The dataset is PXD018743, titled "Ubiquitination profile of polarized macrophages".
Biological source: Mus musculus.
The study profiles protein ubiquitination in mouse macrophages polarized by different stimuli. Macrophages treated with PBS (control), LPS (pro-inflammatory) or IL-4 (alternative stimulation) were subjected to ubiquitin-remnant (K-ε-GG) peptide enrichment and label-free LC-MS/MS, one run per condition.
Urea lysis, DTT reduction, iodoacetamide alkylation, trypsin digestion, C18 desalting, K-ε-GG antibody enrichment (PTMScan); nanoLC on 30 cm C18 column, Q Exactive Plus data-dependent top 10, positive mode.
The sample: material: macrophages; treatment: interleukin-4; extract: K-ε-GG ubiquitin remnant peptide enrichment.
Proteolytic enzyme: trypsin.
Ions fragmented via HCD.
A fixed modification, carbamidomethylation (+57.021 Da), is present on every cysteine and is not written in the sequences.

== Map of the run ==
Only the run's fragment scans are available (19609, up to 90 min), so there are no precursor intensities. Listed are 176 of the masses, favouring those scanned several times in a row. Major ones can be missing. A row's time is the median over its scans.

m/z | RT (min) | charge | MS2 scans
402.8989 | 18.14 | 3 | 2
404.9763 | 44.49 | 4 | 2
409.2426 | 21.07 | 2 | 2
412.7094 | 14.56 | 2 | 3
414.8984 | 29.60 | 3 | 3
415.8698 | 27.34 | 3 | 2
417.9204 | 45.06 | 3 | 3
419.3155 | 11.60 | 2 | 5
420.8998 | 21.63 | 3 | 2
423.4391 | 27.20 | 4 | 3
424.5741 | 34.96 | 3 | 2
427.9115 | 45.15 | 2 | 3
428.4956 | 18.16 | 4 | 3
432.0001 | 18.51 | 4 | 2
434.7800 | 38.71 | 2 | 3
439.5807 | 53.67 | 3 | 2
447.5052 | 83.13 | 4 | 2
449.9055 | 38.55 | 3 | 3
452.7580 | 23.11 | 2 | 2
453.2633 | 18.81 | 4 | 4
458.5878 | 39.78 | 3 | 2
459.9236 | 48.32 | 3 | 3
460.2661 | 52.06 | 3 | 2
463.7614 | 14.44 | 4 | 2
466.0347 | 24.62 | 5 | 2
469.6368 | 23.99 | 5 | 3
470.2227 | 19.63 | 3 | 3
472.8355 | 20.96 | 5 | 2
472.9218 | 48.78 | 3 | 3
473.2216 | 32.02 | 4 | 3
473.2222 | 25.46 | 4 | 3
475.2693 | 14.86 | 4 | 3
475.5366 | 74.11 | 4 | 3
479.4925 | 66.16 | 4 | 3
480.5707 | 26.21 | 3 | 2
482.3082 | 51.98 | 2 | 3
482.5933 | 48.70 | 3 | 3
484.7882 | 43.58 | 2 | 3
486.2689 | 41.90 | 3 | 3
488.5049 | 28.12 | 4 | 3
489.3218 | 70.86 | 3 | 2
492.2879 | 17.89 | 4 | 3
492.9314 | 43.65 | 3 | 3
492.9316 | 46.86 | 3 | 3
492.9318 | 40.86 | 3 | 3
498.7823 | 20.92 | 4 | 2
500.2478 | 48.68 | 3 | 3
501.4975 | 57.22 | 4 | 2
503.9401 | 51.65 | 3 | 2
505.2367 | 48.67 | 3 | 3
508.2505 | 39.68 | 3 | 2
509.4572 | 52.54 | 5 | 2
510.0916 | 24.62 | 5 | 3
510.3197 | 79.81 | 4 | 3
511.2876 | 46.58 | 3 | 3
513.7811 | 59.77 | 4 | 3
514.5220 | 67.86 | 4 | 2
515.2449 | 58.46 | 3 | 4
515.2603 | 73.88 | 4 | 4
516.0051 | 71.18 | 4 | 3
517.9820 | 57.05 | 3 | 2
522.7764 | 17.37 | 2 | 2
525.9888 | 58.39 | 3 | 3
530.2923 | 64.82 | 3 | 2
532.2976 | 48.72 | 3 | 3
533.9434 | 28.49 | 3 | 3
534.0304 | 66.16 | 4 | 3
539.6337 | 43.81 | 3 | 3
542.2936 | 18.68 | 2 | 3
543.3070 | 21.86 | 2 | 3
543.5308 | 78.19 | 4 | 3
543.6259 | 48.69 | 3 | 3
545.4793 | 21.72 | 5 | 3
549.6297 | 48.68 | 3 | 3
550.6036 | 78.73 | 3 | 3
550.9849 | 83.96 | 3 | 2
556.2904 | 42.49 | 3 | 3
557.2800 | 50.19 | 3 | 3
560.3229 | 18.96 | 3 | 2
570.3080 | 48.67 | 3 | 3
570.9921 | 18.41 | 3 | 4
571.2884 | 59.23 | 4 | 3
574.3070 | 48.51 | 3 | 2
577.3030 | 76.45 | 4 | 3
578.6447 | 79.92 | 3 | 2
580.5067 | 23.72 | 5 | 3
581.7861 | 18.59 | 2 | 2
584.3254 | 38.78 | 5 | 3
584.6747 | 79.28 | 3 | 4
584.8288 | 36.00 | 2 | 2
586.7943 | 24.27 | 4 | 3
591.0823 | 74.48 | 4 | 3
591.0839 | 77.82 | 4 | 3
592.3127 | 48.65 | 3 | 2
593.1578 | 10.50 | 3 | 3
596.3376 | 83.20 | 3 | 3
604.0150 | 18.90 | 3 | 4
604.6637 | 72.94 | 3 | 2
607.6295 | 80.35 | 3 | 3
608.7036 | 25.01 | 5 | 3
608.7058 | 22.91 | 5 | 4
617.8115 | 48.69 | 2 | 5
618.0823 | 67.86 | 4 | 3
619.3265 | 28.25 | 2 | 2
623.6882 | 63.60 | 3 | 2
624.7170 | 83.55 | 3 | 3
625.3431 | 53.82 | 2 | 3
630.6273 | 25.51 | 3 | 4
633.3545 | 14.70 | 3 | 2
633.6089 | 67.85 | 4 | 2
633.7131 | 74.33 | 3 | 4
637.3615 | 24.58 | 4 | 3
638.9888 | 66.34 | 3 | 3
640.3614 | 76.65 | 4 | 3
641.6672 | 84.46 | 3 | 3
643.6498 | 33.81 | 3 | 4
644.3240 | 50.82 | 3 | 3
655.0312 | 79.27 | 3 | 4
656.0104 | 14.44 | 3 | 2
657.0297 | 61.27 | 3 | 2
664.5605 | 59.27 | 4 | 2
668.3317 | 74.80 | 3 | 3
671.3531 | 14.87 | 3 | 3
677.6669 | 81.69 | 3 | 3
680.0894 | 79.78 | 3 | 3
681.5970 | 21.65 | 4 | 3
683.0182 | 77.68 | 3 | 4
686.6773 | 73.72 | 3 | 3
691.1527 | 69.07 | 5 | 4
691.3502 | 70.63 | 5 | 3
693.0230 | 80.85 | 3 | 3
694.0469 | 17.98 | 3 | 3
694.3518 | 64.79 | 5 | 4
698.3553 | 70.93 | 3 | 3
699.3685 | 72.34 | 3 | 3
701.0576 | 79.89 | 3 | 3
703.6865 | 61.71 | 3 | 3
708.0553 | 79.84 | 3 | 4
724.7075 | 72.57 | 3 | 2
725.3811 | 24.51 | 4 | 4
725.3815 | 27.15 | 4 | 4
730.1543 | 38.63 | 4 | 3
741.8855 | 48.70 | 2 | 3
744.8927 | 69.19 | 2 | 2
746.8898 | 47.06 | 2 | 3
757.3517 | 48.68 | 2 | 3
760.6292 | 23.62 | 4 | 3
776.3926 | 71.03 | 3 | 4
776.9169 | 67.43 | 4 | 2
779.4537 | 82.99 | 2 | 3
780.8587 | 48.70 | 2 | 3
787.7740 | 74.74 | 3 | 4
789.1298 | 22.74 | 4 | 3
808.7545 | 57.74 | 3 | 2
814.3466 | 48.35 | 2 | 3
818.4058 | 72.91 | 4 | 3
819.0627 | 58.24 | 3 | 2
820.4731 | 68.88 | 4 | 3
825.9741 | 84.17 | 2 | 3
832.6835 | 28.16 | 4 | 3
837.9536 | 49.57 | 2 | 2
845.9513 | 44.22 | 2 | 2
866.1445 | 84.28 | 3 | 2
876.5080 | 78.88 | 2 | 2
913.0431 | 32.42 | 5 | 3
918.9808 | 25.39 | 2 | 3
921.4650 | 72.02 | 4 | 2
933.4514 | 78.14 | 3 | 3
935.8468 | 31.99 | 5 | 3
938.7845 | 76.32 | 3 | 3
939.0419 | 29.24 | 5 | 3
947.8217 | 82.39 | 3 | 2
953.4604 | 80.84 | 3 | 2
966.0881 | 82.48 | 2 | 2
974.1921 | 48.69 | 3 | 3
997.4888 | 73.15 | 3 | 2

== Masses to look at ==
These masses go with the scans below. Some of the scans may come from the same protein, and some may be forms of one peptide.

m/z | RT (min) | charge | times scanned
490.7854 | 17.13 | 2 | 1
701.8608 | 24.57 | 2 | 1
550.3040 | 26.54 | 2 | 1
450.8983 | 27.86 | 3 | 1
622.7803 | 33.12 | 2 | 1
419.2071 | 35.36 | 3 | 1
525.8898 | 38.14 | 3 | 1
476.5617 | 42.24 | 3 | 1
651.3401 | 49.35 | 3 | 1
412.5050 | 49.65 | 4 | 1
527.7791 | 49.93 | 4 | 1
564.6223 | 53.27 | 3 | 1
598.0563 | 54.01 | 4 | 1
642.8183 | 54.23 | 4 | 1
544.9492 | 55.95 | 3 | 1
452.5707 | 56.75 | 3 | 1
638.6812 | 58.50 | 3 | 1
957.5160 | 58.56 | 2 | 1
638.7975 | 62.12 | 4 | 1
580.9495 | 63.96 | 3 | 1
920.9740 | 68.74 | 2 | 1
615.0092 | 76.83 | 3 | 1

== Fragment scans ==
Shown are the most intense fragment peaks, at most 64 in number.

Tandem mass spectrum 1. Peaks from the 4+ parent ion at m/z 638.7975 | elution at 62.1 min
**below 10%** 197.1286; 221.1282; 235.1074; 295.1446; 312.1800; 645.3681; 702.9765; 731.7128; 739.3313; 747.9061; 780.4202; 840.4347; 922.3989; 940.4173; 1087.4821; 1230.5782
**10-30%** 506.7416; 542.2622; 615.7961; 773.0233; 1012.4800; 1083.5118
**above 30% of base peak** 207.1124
Peak identities:
m/z 840.4347: y6
m/z 1012.4800: y8
m/z 506.7416: y8++
m/z 1083.5118: y9
m/z 542.2622: y9++
m/z 1230.5782: y10
m/z 615.7961: y10++
m/z 702.9765: y17+++
m/z 773.0233: y19+++
m/z 235.1074: b2
m/z 1087.4821: b9
m/z 207.1124: a2
m/z 295.1446: FF internal
Plausible peptides:
1) SFPLHFDENSFFAGDK(+114.04)NEAHK isolated at M+1 (0.90)

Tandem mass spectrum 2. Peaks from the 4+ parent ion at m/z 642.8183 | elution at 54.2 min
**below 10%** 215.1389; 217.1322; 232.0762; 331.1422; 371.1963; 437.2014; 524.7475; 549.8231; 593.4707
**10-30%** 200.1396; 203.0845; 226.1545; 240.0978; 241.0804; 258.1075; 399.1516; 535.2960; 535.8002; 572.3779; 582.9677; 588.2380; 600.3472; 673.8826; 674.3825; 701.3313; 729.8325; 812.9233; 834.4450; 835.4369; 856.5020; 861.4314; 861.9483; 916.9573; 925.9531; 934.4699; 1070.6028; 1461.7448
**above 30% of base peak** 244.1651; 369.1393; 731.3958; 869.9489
Peak identities:
m/z 244.1651: y2
m/z 572.3779: y5
m/z 856.5020: y7
m/z 549.8231: y8++
m/z 600.3472: y9++
m/z 673.8826: y10++
m/z 731.3958: y11++
m/z 812.9233: y12++
m/z 869.9489: y13++
m/z 934.4699: y14++
m/z 203.0845: b2
m/z 331.1422: b3
m/z 588.2380: b5
m/z 701.3313: b6
m/z 226.1545: y2-H2O
m/z 861.4314: y13-NH3++
m/z 925.9531: y14-NH3++
m/z 240.0978: QE-H2O internal
m/z 258.1075: QE internal
Plausible peptides:
1) AMQEQLENYDFTK(+114.04)FHSLKPK (0.99)

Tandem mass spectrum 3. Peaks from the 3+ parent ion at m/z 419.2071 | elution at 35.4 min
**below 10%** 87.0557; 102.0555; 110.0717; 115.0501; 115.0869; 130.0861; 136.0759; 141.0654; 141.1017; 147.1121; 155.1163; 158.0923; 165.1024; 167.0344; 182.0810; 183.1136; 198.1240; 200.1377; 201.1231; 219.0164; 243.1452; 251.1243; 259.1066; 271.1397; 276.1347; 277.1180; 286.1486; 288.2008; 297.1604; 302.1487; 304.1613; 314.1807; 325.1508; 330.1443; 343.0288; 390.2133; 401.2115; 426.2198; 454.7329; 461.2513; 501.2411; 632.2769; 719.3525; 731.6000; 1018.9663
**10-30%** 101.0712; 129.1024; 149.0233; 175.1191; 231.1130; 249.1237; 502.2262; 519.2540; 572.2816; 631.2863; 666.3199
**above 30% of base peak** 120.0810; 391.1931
Peak identities:
m/z 175.1191: y1
m/z 304.1613: y2
m/z 391.1931: y3
m/z 519.2540: y4
m/z 666.3199: y5
m/z 454.7329: y6++
m/z 277.1180: b2
m/z 158.0923: y1-NH3
m/z 286.1486: y2-H2O
m/z 501.2411: y4-H2O
m/z 502.2262: y4-NH3
m/z 251.1243: y4-H2O++
m/z 325.1508: y5-NH3++
m/z 259.1066: b2-H2O
m/z 330.1443: b3-H2O
m/z 572.2816: b4-H2O
m/z 719.3525: b5-H2O
m/z 102.0555: a1
m/z 249.1237: a2
m/z 276.1347: FQ internal
m/z 314.1807: AK(+114.04) internal
m/z 390.2133: K(+114.04)F internal
m/z 461.2513: FAK(+114.04) internal
m/z 101.0712: Q immonium
m/z 120.0810: F immonium
Plausible peptides:
1) EFAK(+114.04)FQSER (0.99)

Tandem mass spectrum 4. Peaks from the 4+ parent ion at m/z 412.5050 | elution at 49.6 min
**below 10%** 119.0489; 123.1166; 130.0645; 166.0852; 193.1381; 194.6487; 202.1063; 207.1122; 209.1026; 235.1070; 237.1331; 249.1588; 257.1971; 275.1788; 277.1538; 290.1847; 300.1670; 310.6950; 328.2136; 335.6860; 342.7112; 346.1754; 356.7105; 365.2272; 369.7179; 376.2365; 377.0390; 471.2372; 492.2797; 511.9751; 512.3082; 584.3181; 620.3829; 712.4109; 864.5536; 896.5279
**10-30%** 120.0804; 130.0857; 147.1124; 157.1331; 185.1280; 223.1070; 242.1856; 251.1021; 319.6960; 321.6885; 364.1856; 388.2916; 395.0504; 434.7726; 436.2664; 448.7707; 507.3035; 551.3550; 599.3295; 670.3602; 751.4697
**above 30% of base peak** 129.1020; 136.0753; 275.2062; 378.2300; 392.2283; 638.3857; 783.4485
Peak identities:
m/z 147.1124: y1
m/z 275.2062: y2
m/z 388.2916: y3
m/z 194.6487: y3++
m/z 551.3550: y4
m/z 638.3857: y5
m/z 319.6960: y5++
m/z 751.4697: y6
m/z 376.2365: y6++
m/z 864.5536: y7
m/z 511.9751: y13+++
m/z 185.1280: b2
m/z 275.1788: b5++
m/z 620.3829: b6
m/z 310.6950: b6++
m/z 783.4485: b7
m/z 392.2283: b7++
m/z 896.5279: b8
m/z 448.7707: b8++
m/z 129.1020: y1-H2O
m/z 130.0857: y1-NH3
m/z 257.1971: y2-H2O
m/z 157.1331: a2
m/z 207.1122: AY-CO internal
m/z 209.1026: HA internal
m/z 223.1070: SY-CO internal
m/z 235.1070: AY internal
m/z 237.1331: VH internal
m/z 242.1856: LK internal
m/z 249.1588: YI-CO internal
m/z 251.1021: SY internal
m/z 277.1538: YI internal
m/z 346.1754: ISY-H2O internal
m/z 364.1856: ISY internal
m/z 365.2272: KVH internal
m/z 436.2664: AKVH internal
m/z 471.2372: VHAY internal
m/z 492.2797: SYLK internal
m/z 136.0753: Y immonium
Plausible peptides:
1) LAKVHAYIISYLKK (0.99)

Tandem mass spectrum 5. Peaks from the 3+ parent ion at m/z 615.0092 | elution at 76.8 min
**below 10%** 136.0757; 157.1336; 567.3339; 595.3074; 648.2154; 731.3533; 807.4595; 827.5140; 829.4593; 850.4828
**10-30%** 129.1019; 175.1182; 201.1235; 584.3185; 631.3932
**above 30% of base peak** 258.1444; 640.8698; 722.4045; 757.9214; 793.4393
Peak identities:
m/z 175.1182: y1
m/z 595.3074: y4
m/z 567.3339: y9++
m/z 640.8698: y10++
m/z 722.4045: y11++
m/z 757.9214: y12++
m/z 793.4393: y13++
m/z 258.1444: b3
m/z 136.0757: Y immonium
Plausible peptides:
1) SGLAAYFVLGRLPWHR (0.90)

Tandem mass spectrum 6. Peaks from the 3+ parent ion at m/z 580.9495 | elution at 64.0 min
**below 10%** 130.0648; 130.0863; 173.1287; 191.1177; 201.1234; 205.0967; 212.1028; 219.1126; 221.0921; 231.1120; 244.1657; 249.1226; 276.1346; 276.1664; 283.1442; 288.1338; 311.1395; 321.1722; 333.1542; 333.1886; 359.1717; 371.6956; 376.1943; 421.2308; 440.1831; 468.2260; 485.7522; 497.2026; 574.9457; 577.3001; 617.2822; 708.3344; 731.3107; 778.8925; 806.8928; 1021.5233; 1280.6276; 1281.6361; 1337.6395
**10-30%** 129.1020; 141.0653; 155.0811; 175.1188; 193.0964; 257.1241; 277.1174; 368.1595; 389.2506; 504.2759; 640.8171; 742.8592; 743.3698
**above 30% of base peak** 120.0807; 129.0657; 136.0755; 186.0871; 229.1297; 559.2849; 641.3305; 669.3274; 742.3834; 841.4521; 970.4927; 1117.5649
Peak identities:
m/z 175.1188: y1
m/z 276.1664: y2
m/z 389.2506: y3
m/z 504.2759: y4
m/z 641.3305: y5
m/z 321.1722: y5++
m/z 742.3834: y6
m/z 371.6956: y6++
m/z 841.4521: y7
m/z 421.2308: y7++
m/z 970.4927: y8
m/z 485.7522: y8++
m/z 1117.5649: y9
m/z 559.2849: y9++
m/z 1280.6276: y10
m/z 640.8171: y10++
m/z 1337.6395: y11
m/z 669.3274: y11++
m/z 742.8592: y12++
m/z 806.8928: y14++
m/z 129.0657: b2
m/z 186.0871: b3
m/z 257.1241: b4
m/z 229.1297: a4
m/z 574.9457: precursor-H2O+++
m/z 173.1287: VT-CO internal
m/z 191.1177: AF-CO internal
m/z 193.0964: GY-CO internal
m/z 201.1234: VT internal
m/z 205.0967: FG internal
m/z 219.1126: AF internal
m/z 221.0921: GY internal
m/z 249.1226: FE-CO internal
m/z 276.1346: GAF internal
m/z 277.1174: FE internal
m/z 283.1442: YF-CO internal
m/z 311.1395: YF internal
m/z 333.1542: GAFG internal
m/z 368.1595: FGY internal
m/z 440.1831: YFE internal
m/z 497.2026: GYFE internal
m/z 120.0807: F immonium
m/z 136.0755: Y immonium
m/z 1281.6361: y10 isotope
Plausible peptides:
1) GAGAFGYFEVTHDITR (0.99)

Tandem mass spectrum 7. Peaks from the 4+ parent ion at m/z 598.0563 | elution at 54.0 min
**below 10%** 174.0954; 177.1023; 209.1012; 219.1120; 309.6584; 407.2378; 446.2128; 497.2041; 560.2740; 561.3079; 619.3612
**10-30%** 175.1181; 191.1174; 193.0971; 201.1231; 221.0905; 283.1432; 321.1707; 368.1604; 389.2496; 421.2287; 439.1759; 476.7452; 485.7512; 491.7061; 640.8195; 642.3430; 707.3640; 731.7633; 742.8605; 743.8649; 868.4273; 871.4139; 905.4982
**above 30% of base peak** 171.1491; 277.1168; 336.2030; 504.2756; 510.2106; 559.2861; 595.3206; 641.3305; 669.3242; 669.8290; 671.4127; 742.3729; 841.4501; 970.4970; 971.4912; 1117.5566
Relative to scan 6, the neutral mass is about 648.37 Da heavier. Shared peaks include that scan's y7++, y8, y8++, y9, y9++, y10++, y11++ and y12++. Shifted by that mass: that scan's b4 to 905.4982 (b9 here).
Peak identities:
m/z 175.1181: y1
m/z 389.2496: y3
m/z 504.2756: y4
m/z 641.3305: y5
m/z 321.1707: y5++
m/z 742.3729: y6
m/z 841.4501: y7
m/z 421.2287: y7++
m/z 970.4970: y8
m/z 485.7512: y8++
m/z 1117.5566: y9
m/z 559.2861: y9++
m/z 640.8195: y10++
m/z 669.3242: y11++
m/z 742.8605: y12++
m/z 336.2030: b3
m/z 407.2378: b4
m/z 905.4982: b9
m/z 476.7452: y8-H2O++
m/z 171.1491: a2
m/z 191.1174: AF-CO internal
m/z 193.0971: GY-CO internal
m/z 201.1231: VT internal
m/z 209.1012: HA internal
m/z 219.1120: AF internal
m/z 221.0905: GY internal
m/z 277.1168: FE internal
m/z 368.1604: FGY internal
m/z 497.2041: GYFE internal
m/z 669.8290: y11++ isotope
Plausible peptides:
1) VVHAK(+114.04)GAGAFGYFEVTHDITR (0.99)

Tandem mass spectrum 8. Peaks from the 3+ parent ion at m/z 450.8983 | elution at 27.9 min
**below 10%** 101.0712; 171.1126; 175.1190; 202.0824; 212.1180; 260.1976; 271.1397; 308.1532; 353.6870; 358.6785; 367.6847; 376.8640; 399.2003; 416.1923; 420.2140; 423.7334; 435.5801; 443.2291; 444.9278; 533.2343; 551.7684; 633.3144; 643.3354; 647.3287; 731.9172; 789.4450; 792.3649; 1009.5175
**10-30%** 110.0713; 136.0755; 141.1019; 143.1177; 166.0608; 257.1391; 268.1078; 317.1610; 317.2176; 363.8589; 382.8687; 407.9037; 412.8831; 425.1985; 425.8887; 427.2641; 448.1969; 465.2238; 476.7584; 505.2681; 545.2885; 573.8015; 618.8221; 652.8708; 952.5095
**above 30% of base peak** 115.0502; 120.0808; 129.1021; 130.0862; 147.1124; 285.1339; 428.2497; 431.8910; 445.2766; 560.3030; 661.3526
Peak identities:
m/z 147.1124: y1
m/z 260.1976: y2
m/z 317.2176: y3
m/z 445.2766: y4
m/z 560.3030: y5
m/z 661.3526: y6
m/z 285.1339: b2
m/z 448.1969: b3
m/z 129.1021: y1-H2O
m/z 130.0862: y1-NH3
m/z 427.2641: y4-H2O
m/z 428.2497: y4-NH3
m/z 643.3354: y6-H2O
m/z 257.1391: a2
m/z 143.1177: GI-CO internal
m/z 171.1126: GI internal
m/z 101.0712: Q immonium
m/z 110.0713: H immonium
m/z 120.0808: F immonium
m/z 136.0755: Y immonium
Plausible peptides:
1) FHYK(+114.04)TDQGIK (0.99)

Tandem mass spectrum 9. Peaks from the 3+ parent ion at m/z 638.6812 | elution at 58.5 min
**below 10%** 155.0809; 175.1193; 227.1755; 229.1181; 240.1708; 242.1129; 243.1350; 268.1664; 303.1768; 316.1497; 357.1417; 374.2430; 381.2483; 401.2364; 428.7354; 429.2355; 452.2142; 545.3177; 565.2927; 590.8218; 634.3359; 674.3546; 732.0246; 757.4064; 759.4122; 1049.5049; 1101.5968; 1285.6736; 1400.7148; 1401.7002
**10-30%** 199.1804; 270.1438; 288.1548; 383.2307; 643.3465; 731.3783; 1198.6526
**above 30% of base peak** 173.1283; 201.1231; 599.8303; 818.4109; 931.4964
Peak identities:
m/z 175.1193: y1
m/z 303.1768: y2
m/z 545.3177: y3
m/z 674.3546: y4
m/z 731.3783: y5
m/z 818.4109: y6
m/z 931.4964: y7
m/z 1101.5968: y9
m/z 1198.6526: y10
m/z 599.8303: y10++
m/z 1285.6736: y11
m/z 643.3465: y11++
m/z 1400.7148: y12
m/z 757.4064: y13++
m/z 201.1231: b2
m/z 288.1548: b3
m/z 401.2364: b4
m/z 590.8218: y10-H2O++
m/z 634.3359: y11-H2O++
m/z 270.1438: b3-H2O
m/z 383.2307: b4-H2O
m/z 173.1283: a2
m/z 155.0809: PG internal
m/z 199.1804: II-CO internal
m/z 227.1755: II internal
m/z 229.1181: ID internal
m/z 242.1129: SPG internal
m/z 268.1664: PGI internal
m/z 316.1497: IDS internal
m/z 357.1417: DSPG internal
m/z 381.2483: PGIL internal
m/z 429.2355: SIID internal
Plausible peptides:
1) SISIIDSPGILSGEK(+114.04)QR (0.99)

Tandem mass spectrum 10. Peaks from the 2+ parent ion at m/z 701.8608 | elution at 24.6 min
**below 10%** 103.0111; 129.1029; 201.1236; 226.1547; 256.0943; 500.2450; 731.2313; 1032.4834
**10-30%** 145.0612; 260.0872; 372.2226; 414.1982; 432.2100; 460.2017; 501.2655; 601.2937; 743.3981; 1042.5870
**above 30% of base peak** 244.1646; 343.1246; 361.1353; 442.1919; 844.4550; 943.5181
Peak identities:
m/z 244.1646: y2
m/z 372.2226: y4
m/z 501.2655: y5
m/z 743.3981: y6
m/z 844.4550: y7
m/z 943.5181: y8
m/z 1042.5870: y9
m/z 145.0612: b2
m/z 260.0872: b3
m/z 361.1353: b4
m/z 460.2017: b5
m/z 129.1029: y1-H2O
m/z 226.1547: y2-H2O
m/z 343.1246: b4-H2O
m/z 442.1919: b5-H2O
m/z 432.2100: a5
m/z 201.1236: TV internal
m/z 500.2450: K(+114.04)EGA internal
Plausible peptides:
1) SGDTVVTK(+114.04)EGAPK (0.99)

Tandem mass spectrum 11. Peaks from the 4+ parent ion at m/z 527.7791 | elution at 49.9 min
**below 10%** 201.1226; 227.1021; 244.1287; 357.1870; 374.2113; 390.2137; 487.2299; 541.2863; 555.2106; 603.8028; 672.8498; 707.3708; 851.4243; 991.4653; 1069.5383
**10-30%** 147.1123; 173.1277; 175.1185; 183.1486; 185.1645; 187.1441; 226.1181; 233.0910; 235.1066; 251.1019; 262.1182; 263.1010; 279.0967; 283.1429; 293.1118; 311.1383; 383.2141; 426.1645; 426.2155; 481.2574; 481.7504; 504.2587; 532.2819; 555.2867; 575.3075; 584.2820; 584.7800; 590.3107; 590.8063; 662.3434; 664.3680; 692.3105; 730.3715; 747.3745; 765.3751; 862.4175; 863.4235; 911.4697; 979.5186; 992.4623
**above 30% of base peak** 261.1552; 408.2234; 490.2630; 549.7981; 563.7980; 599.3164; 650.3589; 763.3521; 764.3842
Peak identities:
m/z 147.1123: y1
m/z 261.1552: y2
m/z 408.2234: y3
m/z 650.3589: y4
m/z 911.4697: y6
m/z 383.2141: b7++
m/z 979.5186: b9
m/z 490.2630: b9++
m/z 563.7980: b10++
m/z 599.3164: b11++
m/z 672.8498: b12++
m/z 244.1287: y2-NH3
m/z 390.2137: y3-H2O
m/z 747.3745: y5-NH3
m/z 374.2113: b7-H2O++
m/z 481.2574: b9-H2O++
m/z 481.7504: b9-NH3++
m/z 555.2867: b10-NH3++
m/z 590.3107: b11-H2O++
m/z 590.8063: b11-NH3++
m/z 173.1277: IS-CO internal
m/z 201.1226: IS internal
m/z 235.1066: DF-CO internal
m/z 262.1182: FN internal
m/z 263.1010: DF internal
m/z 357.1870: NK(+114.04) internal
m/z 504.2587: FNK(+114.04) internal
Plausible peptides:
1) KPISTHTVDFAFNK(+114.04)FNK (0.98)

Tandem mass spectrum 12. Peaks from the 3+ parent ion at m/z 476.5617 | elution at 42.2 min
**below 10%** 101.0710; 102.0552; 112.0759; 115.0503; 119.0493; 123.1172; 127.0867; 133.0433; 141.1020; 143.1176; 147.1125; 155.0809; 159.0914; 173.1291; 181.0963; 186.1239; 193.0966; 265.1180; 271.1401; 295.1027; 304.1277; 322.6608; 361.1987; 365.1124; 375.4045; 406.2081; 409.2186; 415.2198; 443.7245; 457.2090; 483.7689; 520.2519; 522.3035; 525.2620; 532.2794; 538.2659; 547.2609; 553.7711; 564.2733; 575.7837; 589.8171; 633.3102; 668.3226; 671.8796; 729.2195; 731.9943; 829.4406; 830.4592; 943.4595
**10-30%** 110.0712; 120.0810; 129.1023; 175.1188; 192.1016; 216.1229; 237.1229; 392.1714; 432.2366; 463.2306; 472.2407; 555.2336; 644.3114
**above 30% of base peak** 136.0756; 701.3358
Peak identities:
m/z 175.1188: y1
m/z 361.1987: y2
m/z 432.2366: y3
m/z 547.2609: y4
m/z 644.3114: y5
m/z 322.6608: y5++
m/z 701.3358: y6
m/z 472.2407: y7++
m/z 553.7711: y8++
m/z 265.1180: b2
m/z 463.2306: y7-H2O++
m/z 304.1277: b3-H2O
m/z 237.1229: a2
m/z 127.0867: GP-CO internal
m/z 155.0809: GP internal
m/z 406.2081: YK(+114.04) internal
m/z 520.2519: GYK(+114.04)G internal
m/z 564.2733: TGYK(+114.04) internal
m/z 136.0756: Y immonium
m/z 159.0914: W immonium
Plausible peptides:
1) YTGYK(+114.04)GPDAWR (0.99)

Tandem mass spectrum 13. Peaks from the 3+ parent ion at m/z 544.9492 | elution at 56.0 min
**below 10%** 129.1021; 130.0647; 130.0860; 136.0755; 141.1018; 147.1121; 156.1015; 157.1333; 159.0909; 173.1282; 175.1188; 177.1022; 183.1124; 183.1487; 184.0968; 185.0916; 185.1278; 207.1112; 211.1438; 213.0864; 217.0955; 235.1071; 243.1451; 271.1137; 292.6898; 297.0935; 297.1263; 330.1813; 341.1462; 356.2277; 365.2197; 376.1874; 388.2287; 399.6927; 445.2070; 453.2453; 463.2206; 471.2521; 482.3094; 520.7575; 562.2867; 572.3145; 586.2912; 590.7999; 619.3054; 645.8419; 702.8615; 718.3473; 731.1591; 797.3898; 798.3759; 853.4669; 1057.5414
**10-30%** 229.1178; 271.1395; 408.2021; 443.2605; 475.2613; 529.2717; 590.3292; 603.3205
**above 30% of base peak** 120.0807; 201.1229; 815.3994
Peak identities:
m/z 175.1188: y1
m/z 388.2287: y3
m/z 475.2613: y4
m/z 603.3205: y5
m/z 718.3473: y6
m/z 815.3994: y7
m/z 408.2021: y7++
m/z 1057.5414: y8
m/z 529.2717: y8++
m/z 702.8615: y11++
m/z 229.1178: b2
m/z 376.1874: b3
m/z 463.2206: b4
m/z 586.2912: y5-NH3
m/z 797.3898: y7-H2O
m/z 798.3759: y7-NH3
m/z 399.6927: y7-NH3++
m/z 520.7575: y8-NH3++
m/z 445.2070: b4-H2O
m/z 201.1229: a2
m/z 185.0916: PD-CO internal
m/z 207.1112: FS-CO internal
m/z 213.0864: PD internal
m/z 217.0955: FS-H2O internal
m/z 235.1071: FS internal
m/z 341.1462: PDQ internal
m/z 356.2277: LK(+114.04) internal
m/z 443.2605: SLK(+114.04) internal
m/z 590.3292: FSLK(+114.04) internal
m/z 120.0807: F immonium
Plausible peptides:
1) DLFSLK(+114.04)PDQSNVR (0.99)

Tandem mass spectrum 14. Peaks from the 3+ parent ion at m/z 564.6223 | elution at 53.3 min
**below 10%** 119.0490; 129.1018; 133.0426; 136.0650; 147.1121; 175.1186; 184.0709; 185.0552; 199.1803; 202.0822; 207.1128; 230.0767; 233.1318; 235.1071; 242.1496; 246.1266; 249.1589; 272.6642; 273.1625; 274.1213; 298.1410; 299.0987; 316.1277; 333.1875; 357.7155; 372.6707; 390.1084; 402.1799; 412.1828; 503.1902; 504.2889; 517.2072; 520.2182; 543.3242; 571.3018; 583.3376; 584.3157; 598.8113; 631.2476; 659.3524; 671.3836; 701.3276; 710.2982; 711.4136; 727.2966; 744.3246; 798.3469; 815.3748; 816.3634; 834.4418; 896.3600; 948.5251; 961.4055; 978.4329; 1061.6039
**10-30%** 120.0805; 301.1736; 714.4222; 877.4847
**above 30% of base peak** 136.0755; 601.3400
Peak identities:
m/z 175.1186: y1
m/z 504.2889: y3
m/z 601.3400: y4
m/z 301.1736: y4++
m/z 714.4222: y5
m/z 357.7155: y5++
m/z 877.4847: y6
m/z 948.5251: y7
m/z 1061.6039: y8
m/z 230.0767: b2
m/z 390.1084: b3
m/z 503.1902: b4
m/z 631.2476: b5
m/z 744.3246: b6
m/z 815.3748: b7
m/z 978.4329: b8
m/z 584.3157: y4-NH3
m/z 798.3469: b7-NH3
m/z 961.4055: b8-NH3
m/z 202.0822: a2
m/z 207.1128: AY-CO internal
m/z 235.1071: AY internal
m/z 242.1496: LQ internal
m/z 246.1266: CL-CO internal
m/z 274.1213: CL internal
m/z 402.1799: CLQ internal
m/z 517.2072: DCLQ internal
m/z 133.0426: C(cam) immonium
m/z 136.0755: Y immonium
Plausible peptides:
1) NDCLQLAYLPSK(+114.04)R (0.99)

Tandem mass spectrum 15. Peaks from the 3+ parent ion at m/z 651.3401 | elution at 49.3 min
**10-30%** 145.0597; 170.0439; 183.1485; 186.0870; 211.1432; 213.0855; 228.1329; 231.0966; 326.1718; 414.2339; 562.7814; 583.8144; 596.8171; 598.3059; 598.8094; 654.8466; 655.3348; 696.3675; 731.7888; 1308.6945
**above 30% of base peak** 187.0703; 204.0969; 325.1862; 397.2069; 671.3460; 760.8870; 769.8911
Peak identities:
m/z 204.0969: y2
m/z 414.2339: y4
m/z 562.7814: b9++
m/z 598.3059: b10++
m/z 1308.6945: b11
m/z 654.8466: b11++
m/z 769.8911: b13++
m/z 186.0870: y2-H2O
m/z 187.0703: y2-NH3
m/z 397.2069: y4-NH3
m/z 696.3675: b12-H2O++
m/z 760.8870: b13-H2O++
m/z 183.1485: PL-CO internal
m/z 211.1432: PL internal
m/z 213.0855: TE-H2O internal
m/z 228.1329: LN internal
m/z 231.0966: TE internal
m/z 325.1862: PLN internal
m/z 598.8094: b10++ isotope
Plausible peptides:
1) K(+114.04)PENNAKVEALTEPLNA (0.75)
2) KPENNAK(+114.04)VEALTEPLNA (0.15)

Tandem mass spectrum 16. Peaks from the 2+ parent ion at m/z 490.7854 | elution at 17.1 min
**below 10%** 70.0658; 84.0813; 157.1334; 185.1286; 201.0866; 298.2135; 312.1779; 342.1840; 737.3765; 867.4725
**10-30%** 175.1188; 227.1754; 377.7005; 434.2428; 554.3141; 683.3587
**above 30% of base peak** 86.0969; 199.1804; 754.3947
Peak identities:
m/z 175.1188: y1
m/z 312.1779: y2
m/z 554.3141: y3
m/z 683.3587: y4
m/z 342.1840: y4++
m/z 754.3947: y5
m/z 377.7005: y5++
m/z 867.4725: y6
m/z 434.2428: y6++
m/z 227.1754: b2
m/z 298.2135: b3
m/z 199.1804: a2
m/z 157.1334: IA-CO internal
m/z 185.1286: IA internal
m/z 201.0866: AE internal
m/z 86.0969: L/I immonium
Plausible peptides:
1) LIAEK(+114.04)HR (0.99)

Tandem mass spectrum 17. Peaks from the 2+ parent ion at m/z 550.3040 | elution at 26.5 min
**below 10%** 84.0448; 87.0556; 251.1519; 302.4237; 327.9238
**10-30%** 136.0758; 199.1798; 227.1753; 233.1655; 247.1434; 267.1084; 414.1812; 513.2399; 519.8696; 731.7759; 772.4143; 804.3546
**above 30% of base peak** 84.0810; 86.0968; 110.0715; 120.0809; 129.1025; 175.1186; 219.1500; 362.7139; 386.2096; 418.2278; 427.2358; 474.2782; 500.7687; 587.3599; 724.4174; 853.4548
Peak identities:
m/z 175.1186: y1
m/z 474.2782: y3
m/z 587.3599: y4
m/z 724.4174: y5
m/z 362.7139: y5++
m/z 853.4548: y6
m/z 427.2358: y6++
m/z 500.7687: y7++
m/z 247.1434: b2
m/z 513.2399: b4
m/z 418.2278: y6-H2O++
m/z 219.1500: a2
m/z 251.1519: HI internal
m/z 267.1084: EH internal
m/z 84.0448: E-H2O immonium
m/z 86.0968: L/I immonium
m/z 110.0715: H immonium
m/z 120.0809: F immonium
Plausible peptides:
1) VFEHIGK(+114.04)R (0.99)

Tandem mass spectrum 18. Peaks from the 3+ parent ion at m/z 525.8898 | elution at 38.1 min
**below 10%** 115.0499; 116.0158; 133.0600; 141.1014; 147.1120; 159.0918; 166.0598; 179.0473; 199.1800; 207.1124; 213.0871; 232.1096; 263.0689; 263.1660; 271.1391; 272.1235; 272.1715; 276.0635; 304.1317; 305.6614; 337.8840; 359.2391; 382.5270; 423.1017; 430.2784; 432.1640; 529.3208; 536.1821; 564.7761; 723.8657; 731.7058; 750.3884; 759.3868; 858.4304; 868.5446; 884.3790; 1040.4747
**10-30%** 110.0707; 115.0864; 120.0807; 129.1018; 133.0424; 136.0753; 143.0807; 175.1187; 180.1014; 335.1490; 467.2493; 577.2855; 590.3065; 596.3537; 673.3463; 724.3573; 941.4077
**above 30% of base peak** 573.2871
Peak identities:
m/z 175.1187: y1
m/z 335.1490: y2
m/z 577.2855: y3
m/z 724.3573: y4
m/z 884.3790: y5
m/z 941.4077: y6
m/z 1040.4747: y7
m/z 536.1821: b4
m/z 423.1017: M(+15.99)DC internal
m/z 120.0807: F immonium
m/z 133.0424: C(cam) immonium
Plausible peptides:
1) IM(+15.99)DCVGCFK(+114.04)CR (0.99)

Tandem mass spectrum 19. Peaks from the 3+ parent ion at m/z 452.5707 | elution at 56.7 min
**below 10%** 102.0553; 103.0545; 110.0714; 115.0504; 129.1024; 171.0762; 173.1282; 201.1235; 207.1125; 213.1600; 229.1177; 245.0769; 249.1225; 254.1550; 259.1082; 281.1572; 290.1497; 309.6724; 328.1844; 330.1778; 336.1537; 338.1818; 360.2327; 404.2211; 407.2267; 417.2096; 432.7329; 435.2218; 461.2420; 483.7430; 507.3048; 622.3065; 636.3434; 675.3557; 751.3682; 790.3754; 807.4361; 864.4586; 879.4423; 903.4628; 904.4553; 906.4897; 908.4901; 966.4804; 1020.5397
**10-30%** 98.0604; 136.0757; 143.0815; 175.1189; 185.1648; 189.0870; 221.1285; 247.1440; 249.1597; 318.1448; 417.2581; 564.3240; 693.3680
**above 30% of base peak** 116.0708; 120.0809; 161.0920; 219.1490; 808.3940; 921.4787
Peak identities:
m/z 175.1189: y1
m/z 417.2581: y2
m/z 564.3240: y3
m/z 693.3680: y4
m/z 808.3940: y5
m/z 921.4787: y6
m/z 461.2420: y6++
m/z 1020.5397: y7
m/z 189.0870: b2
m/z 336.1537: b3
m/z 435.2218: b4
m/z 675.3557: y4-H2O
m/z 338.1818: y4-H2O++
m/z 903.4628: y6-H2O
m/z 904.4553: y6-NH3
m/z 171.0762: b2-H2O
m/z 318.1448: b3-H2O
m/z 417.2096: b4-H2O
m/z 161.0920: a2
m/z 407.2267: a4
m/z 185.1648: VL-CO internal
m/z 201.1235: LD-CO internal
m/z 213.1600: VL internal
m/z 219.1490: FV-CO internal
m/z 221.1285: TF-CO internal
m/z 229.1177: LD internal
m/z 245.0769: DE internal
m/z 247.1440: FV internal
m/z 249.1225: TF internal
m/z 328.1844: VLD internal
m/z 102.0553: E immonium
m/z 120.0809: F immonium
Plausible peptides:
1) STFVLDEFK(+114.04)R (0.99)

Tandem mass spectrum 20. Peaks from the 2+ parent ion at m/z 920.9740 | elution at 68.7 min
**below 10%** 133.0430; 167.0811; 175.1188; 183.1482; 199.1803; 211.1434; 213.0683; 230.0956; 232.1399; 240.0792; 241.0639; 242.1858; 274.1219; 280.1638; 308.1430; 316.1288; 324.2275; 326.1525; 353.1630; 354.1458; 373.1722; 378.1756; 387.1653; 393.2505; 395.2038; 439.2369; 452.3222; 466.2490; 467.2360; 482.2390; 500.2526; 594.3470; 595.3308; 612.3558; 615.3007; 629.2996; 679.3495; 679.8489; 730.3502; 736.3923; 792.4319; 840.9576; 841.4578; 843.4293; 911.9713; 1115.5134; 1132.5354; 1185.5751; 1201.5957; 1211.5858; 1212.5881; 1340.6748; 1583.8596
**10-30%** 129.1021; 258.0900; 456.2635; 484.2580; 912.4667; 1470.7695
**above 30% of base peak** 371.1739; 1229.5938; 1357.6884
Peak identities:
m/z 175.1188: y1
m/z 232.1399: y2
m/z 1132.5354: y8
m/z 1229.5938: y9
m/z 615.3007: y9++
m/z 456.2635: b4
m/z 612.3558: b5
m/z 629.2996: y5-NH3
m/z 1115.5134: y8-NH3
m/z 1211.5858: y9-H2O
m/z 439.2369: b4-NH3
m/z 594.3470: b5-H2O
m/z 595.3308: b5-NH3
m/z 911.9713: precursor-H2O++
m/z 912.4667: precursor-NH3++
Plausible peptides:
1) GELRRPK(+114.04)DELDWGR (0.50)

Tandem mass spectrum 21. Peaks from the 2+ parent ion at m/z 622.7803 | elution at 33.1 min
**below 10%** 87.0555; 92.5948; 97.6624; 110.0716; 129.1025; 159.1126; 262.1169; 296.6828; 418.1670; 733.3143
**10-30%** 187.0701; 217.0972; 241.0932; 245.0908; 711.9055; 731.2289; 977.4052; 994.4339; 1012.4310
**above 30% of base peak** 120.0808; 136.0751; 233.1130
Peak identities:
m/z 233.1130: y2
m/z 262.1169: b2
m/z 1012.4310: b8
m/z 245.0908: b2-NH3
m/z 994.4339: b8-H2O
m/z 87.0555: N immonium
m/z 120.0808: F immonium
m/z 136.0751: Y immonium
Plausible peptides:
1) FNK(+114.04)SYNGSVD (0.60)

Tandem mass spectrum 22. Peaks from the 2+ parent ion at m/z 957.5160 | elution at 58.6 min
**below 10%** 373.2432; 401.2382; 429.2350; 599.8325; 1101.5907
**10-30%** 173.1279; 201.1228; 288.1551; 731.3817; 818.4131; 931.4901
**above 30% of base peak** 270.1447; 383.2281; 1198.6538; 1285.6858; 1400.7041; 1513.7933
The same neutral mass as scan 9, in a different charge state and at about the same time. Recurring here: that scan's y5, y6, y7, y9, y10, y10++, y11 and y12.
Peak identities:
m/z 731.3817: y5
m/z 818.4131: y6
m/z 931.4901: y7
m/z 1101.5907: y9
m/z 1198.6538: y10
m/z 599.8325: y10++
m/z 1285.6858: y11
m/z 1400.7041: y12
m/z 1513.7933: y13
m/z 201.1228: b2
m/z 288.1551: b3
m/z 401.2382: b4
m/z 270.1447: b3-H2O
m/z 383.2281: b4-H2O
m/z 173.1279: a2
m/z 373.2432: a4
m/z 429.2350: SIID internal
Plausible peptides:
1) SISIIDSPGILSGEK(+114.04)QR (0.99)

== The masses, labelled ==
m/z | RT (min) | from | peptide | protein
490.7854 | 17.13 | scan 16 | LIAEK(+114.04)HR | Slc12a7
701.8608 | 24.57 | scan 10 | SGDTVVTK(+114.04)EGAPK | Wdr11
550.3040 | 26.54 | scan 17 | VFEHIGK(+114.04)R | Cat
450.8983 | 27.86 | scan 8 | FHYK(+114.04)TDQGIK | Cat
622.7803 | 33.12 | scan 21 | FNK(+114.04)SYNGSVD (uncertain) | Itgb5, if the peptide is right
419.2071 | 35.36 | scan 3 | EFAK(+114.04)FQSER | Itgb5
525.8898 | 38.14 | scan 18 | IM(+15.99)DCVGCFK(+114.04)CR | Ero1a
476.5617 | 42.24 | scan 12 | YTGYK(+114.04)GPDAWR | Ero1a
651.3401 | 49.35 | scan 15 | K(+114.04)PENNAKVEALTEPLNA (site uncertain) | Cmtm6
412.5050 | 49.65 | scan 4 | LAKVHAYIISYLKK | Ehd4
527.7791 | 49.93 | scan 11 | KPISTHTVDFAFNK(+114.04)FNK | Itgb5
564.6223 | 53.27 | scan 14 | NDCLQLAYLPSK(+114.04)R | Wdr11
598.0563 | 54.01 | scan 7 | VVHAK(+114.04)GAGAFGYFEVTHDITR | Cat
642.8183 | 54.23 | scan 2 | AMQEQLENYDFTK(+114.04)FHSLKPK | Ehd4
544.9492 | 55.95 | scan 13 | DLFSLK(+114.04)PDQSNVR | Slc12a7
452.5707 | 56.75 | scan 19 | STFVLDEFK(+114.04)R | Eef1g
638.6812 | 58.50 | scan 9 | SISIIDSPGILSGEK(+114.04)QR | Ehd4
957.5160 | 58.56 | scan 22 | SISIIDSPGILSGEK(+114.04)QR | Ehd4
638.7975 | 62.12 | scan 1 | SFPLHFDENSFFAGDK(+114.04)NEAHK isolated at M+1 | Ero1a
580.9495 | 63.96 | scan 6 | GAGAFGYFEVTHDITR | Cat
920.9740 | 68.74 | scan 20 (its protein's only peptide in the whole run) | GELRRPK(+114.04)DELDWGR (uncertain) | Tdrd9, if the peptide is right (rests on one peptide)
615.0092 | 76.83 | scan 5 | SGLAAYFVLGRLPWHR | Cmtm6

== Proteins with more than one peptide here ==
- Scans 1, 12 and 18: 3 peptides of ERO1-like protein alpha (Ero1a, Q8R180). These scans cover residues 187-197, 349-369 and 384-394 of its 464 residues.
- Scans 2, 4, 9 and 22: 3 peptides of EH domain-containing protein 4 (Ehd4, Q9EQP2). These scans cover residues 151-167, 306-319 and 361-380 of its 541 residues.
- Scans 3 and 11: 2 peptides of Integrin beta (Itgb5, Q6PE70). These scans cover residues 753-761 and 776-792 of its 799 residues. Scan 21 may belong here too.
- Scans 5 and 15: 2 peptides of CKLF-like MARVEL transmembrane domain-containing protein 6 (Cmtm6, Q9CZ69). These scans cover residues 23-38 and 167-183 of its 183 residues.
- Scans 6, 7, 8 and 17: 4 peptides of Catalase (Cat, P24270). These scans cover residues 73-93, 99-106 and 234-243 of its 527 residues.
- Scans 10 and 14: 2 peptides of WD repeat-containing protein 11 (Wdr11, Q8K1X1). These scans cover residues 245-257 and 943-955 of its 1223 residues.
- Scans 13 and 16: 2 peptides of Solute carrier family 12 member 7 (Slc12a7, Q9WVL3). These scans cover residues 986-992 and 1003-1015 of its 1083 residues.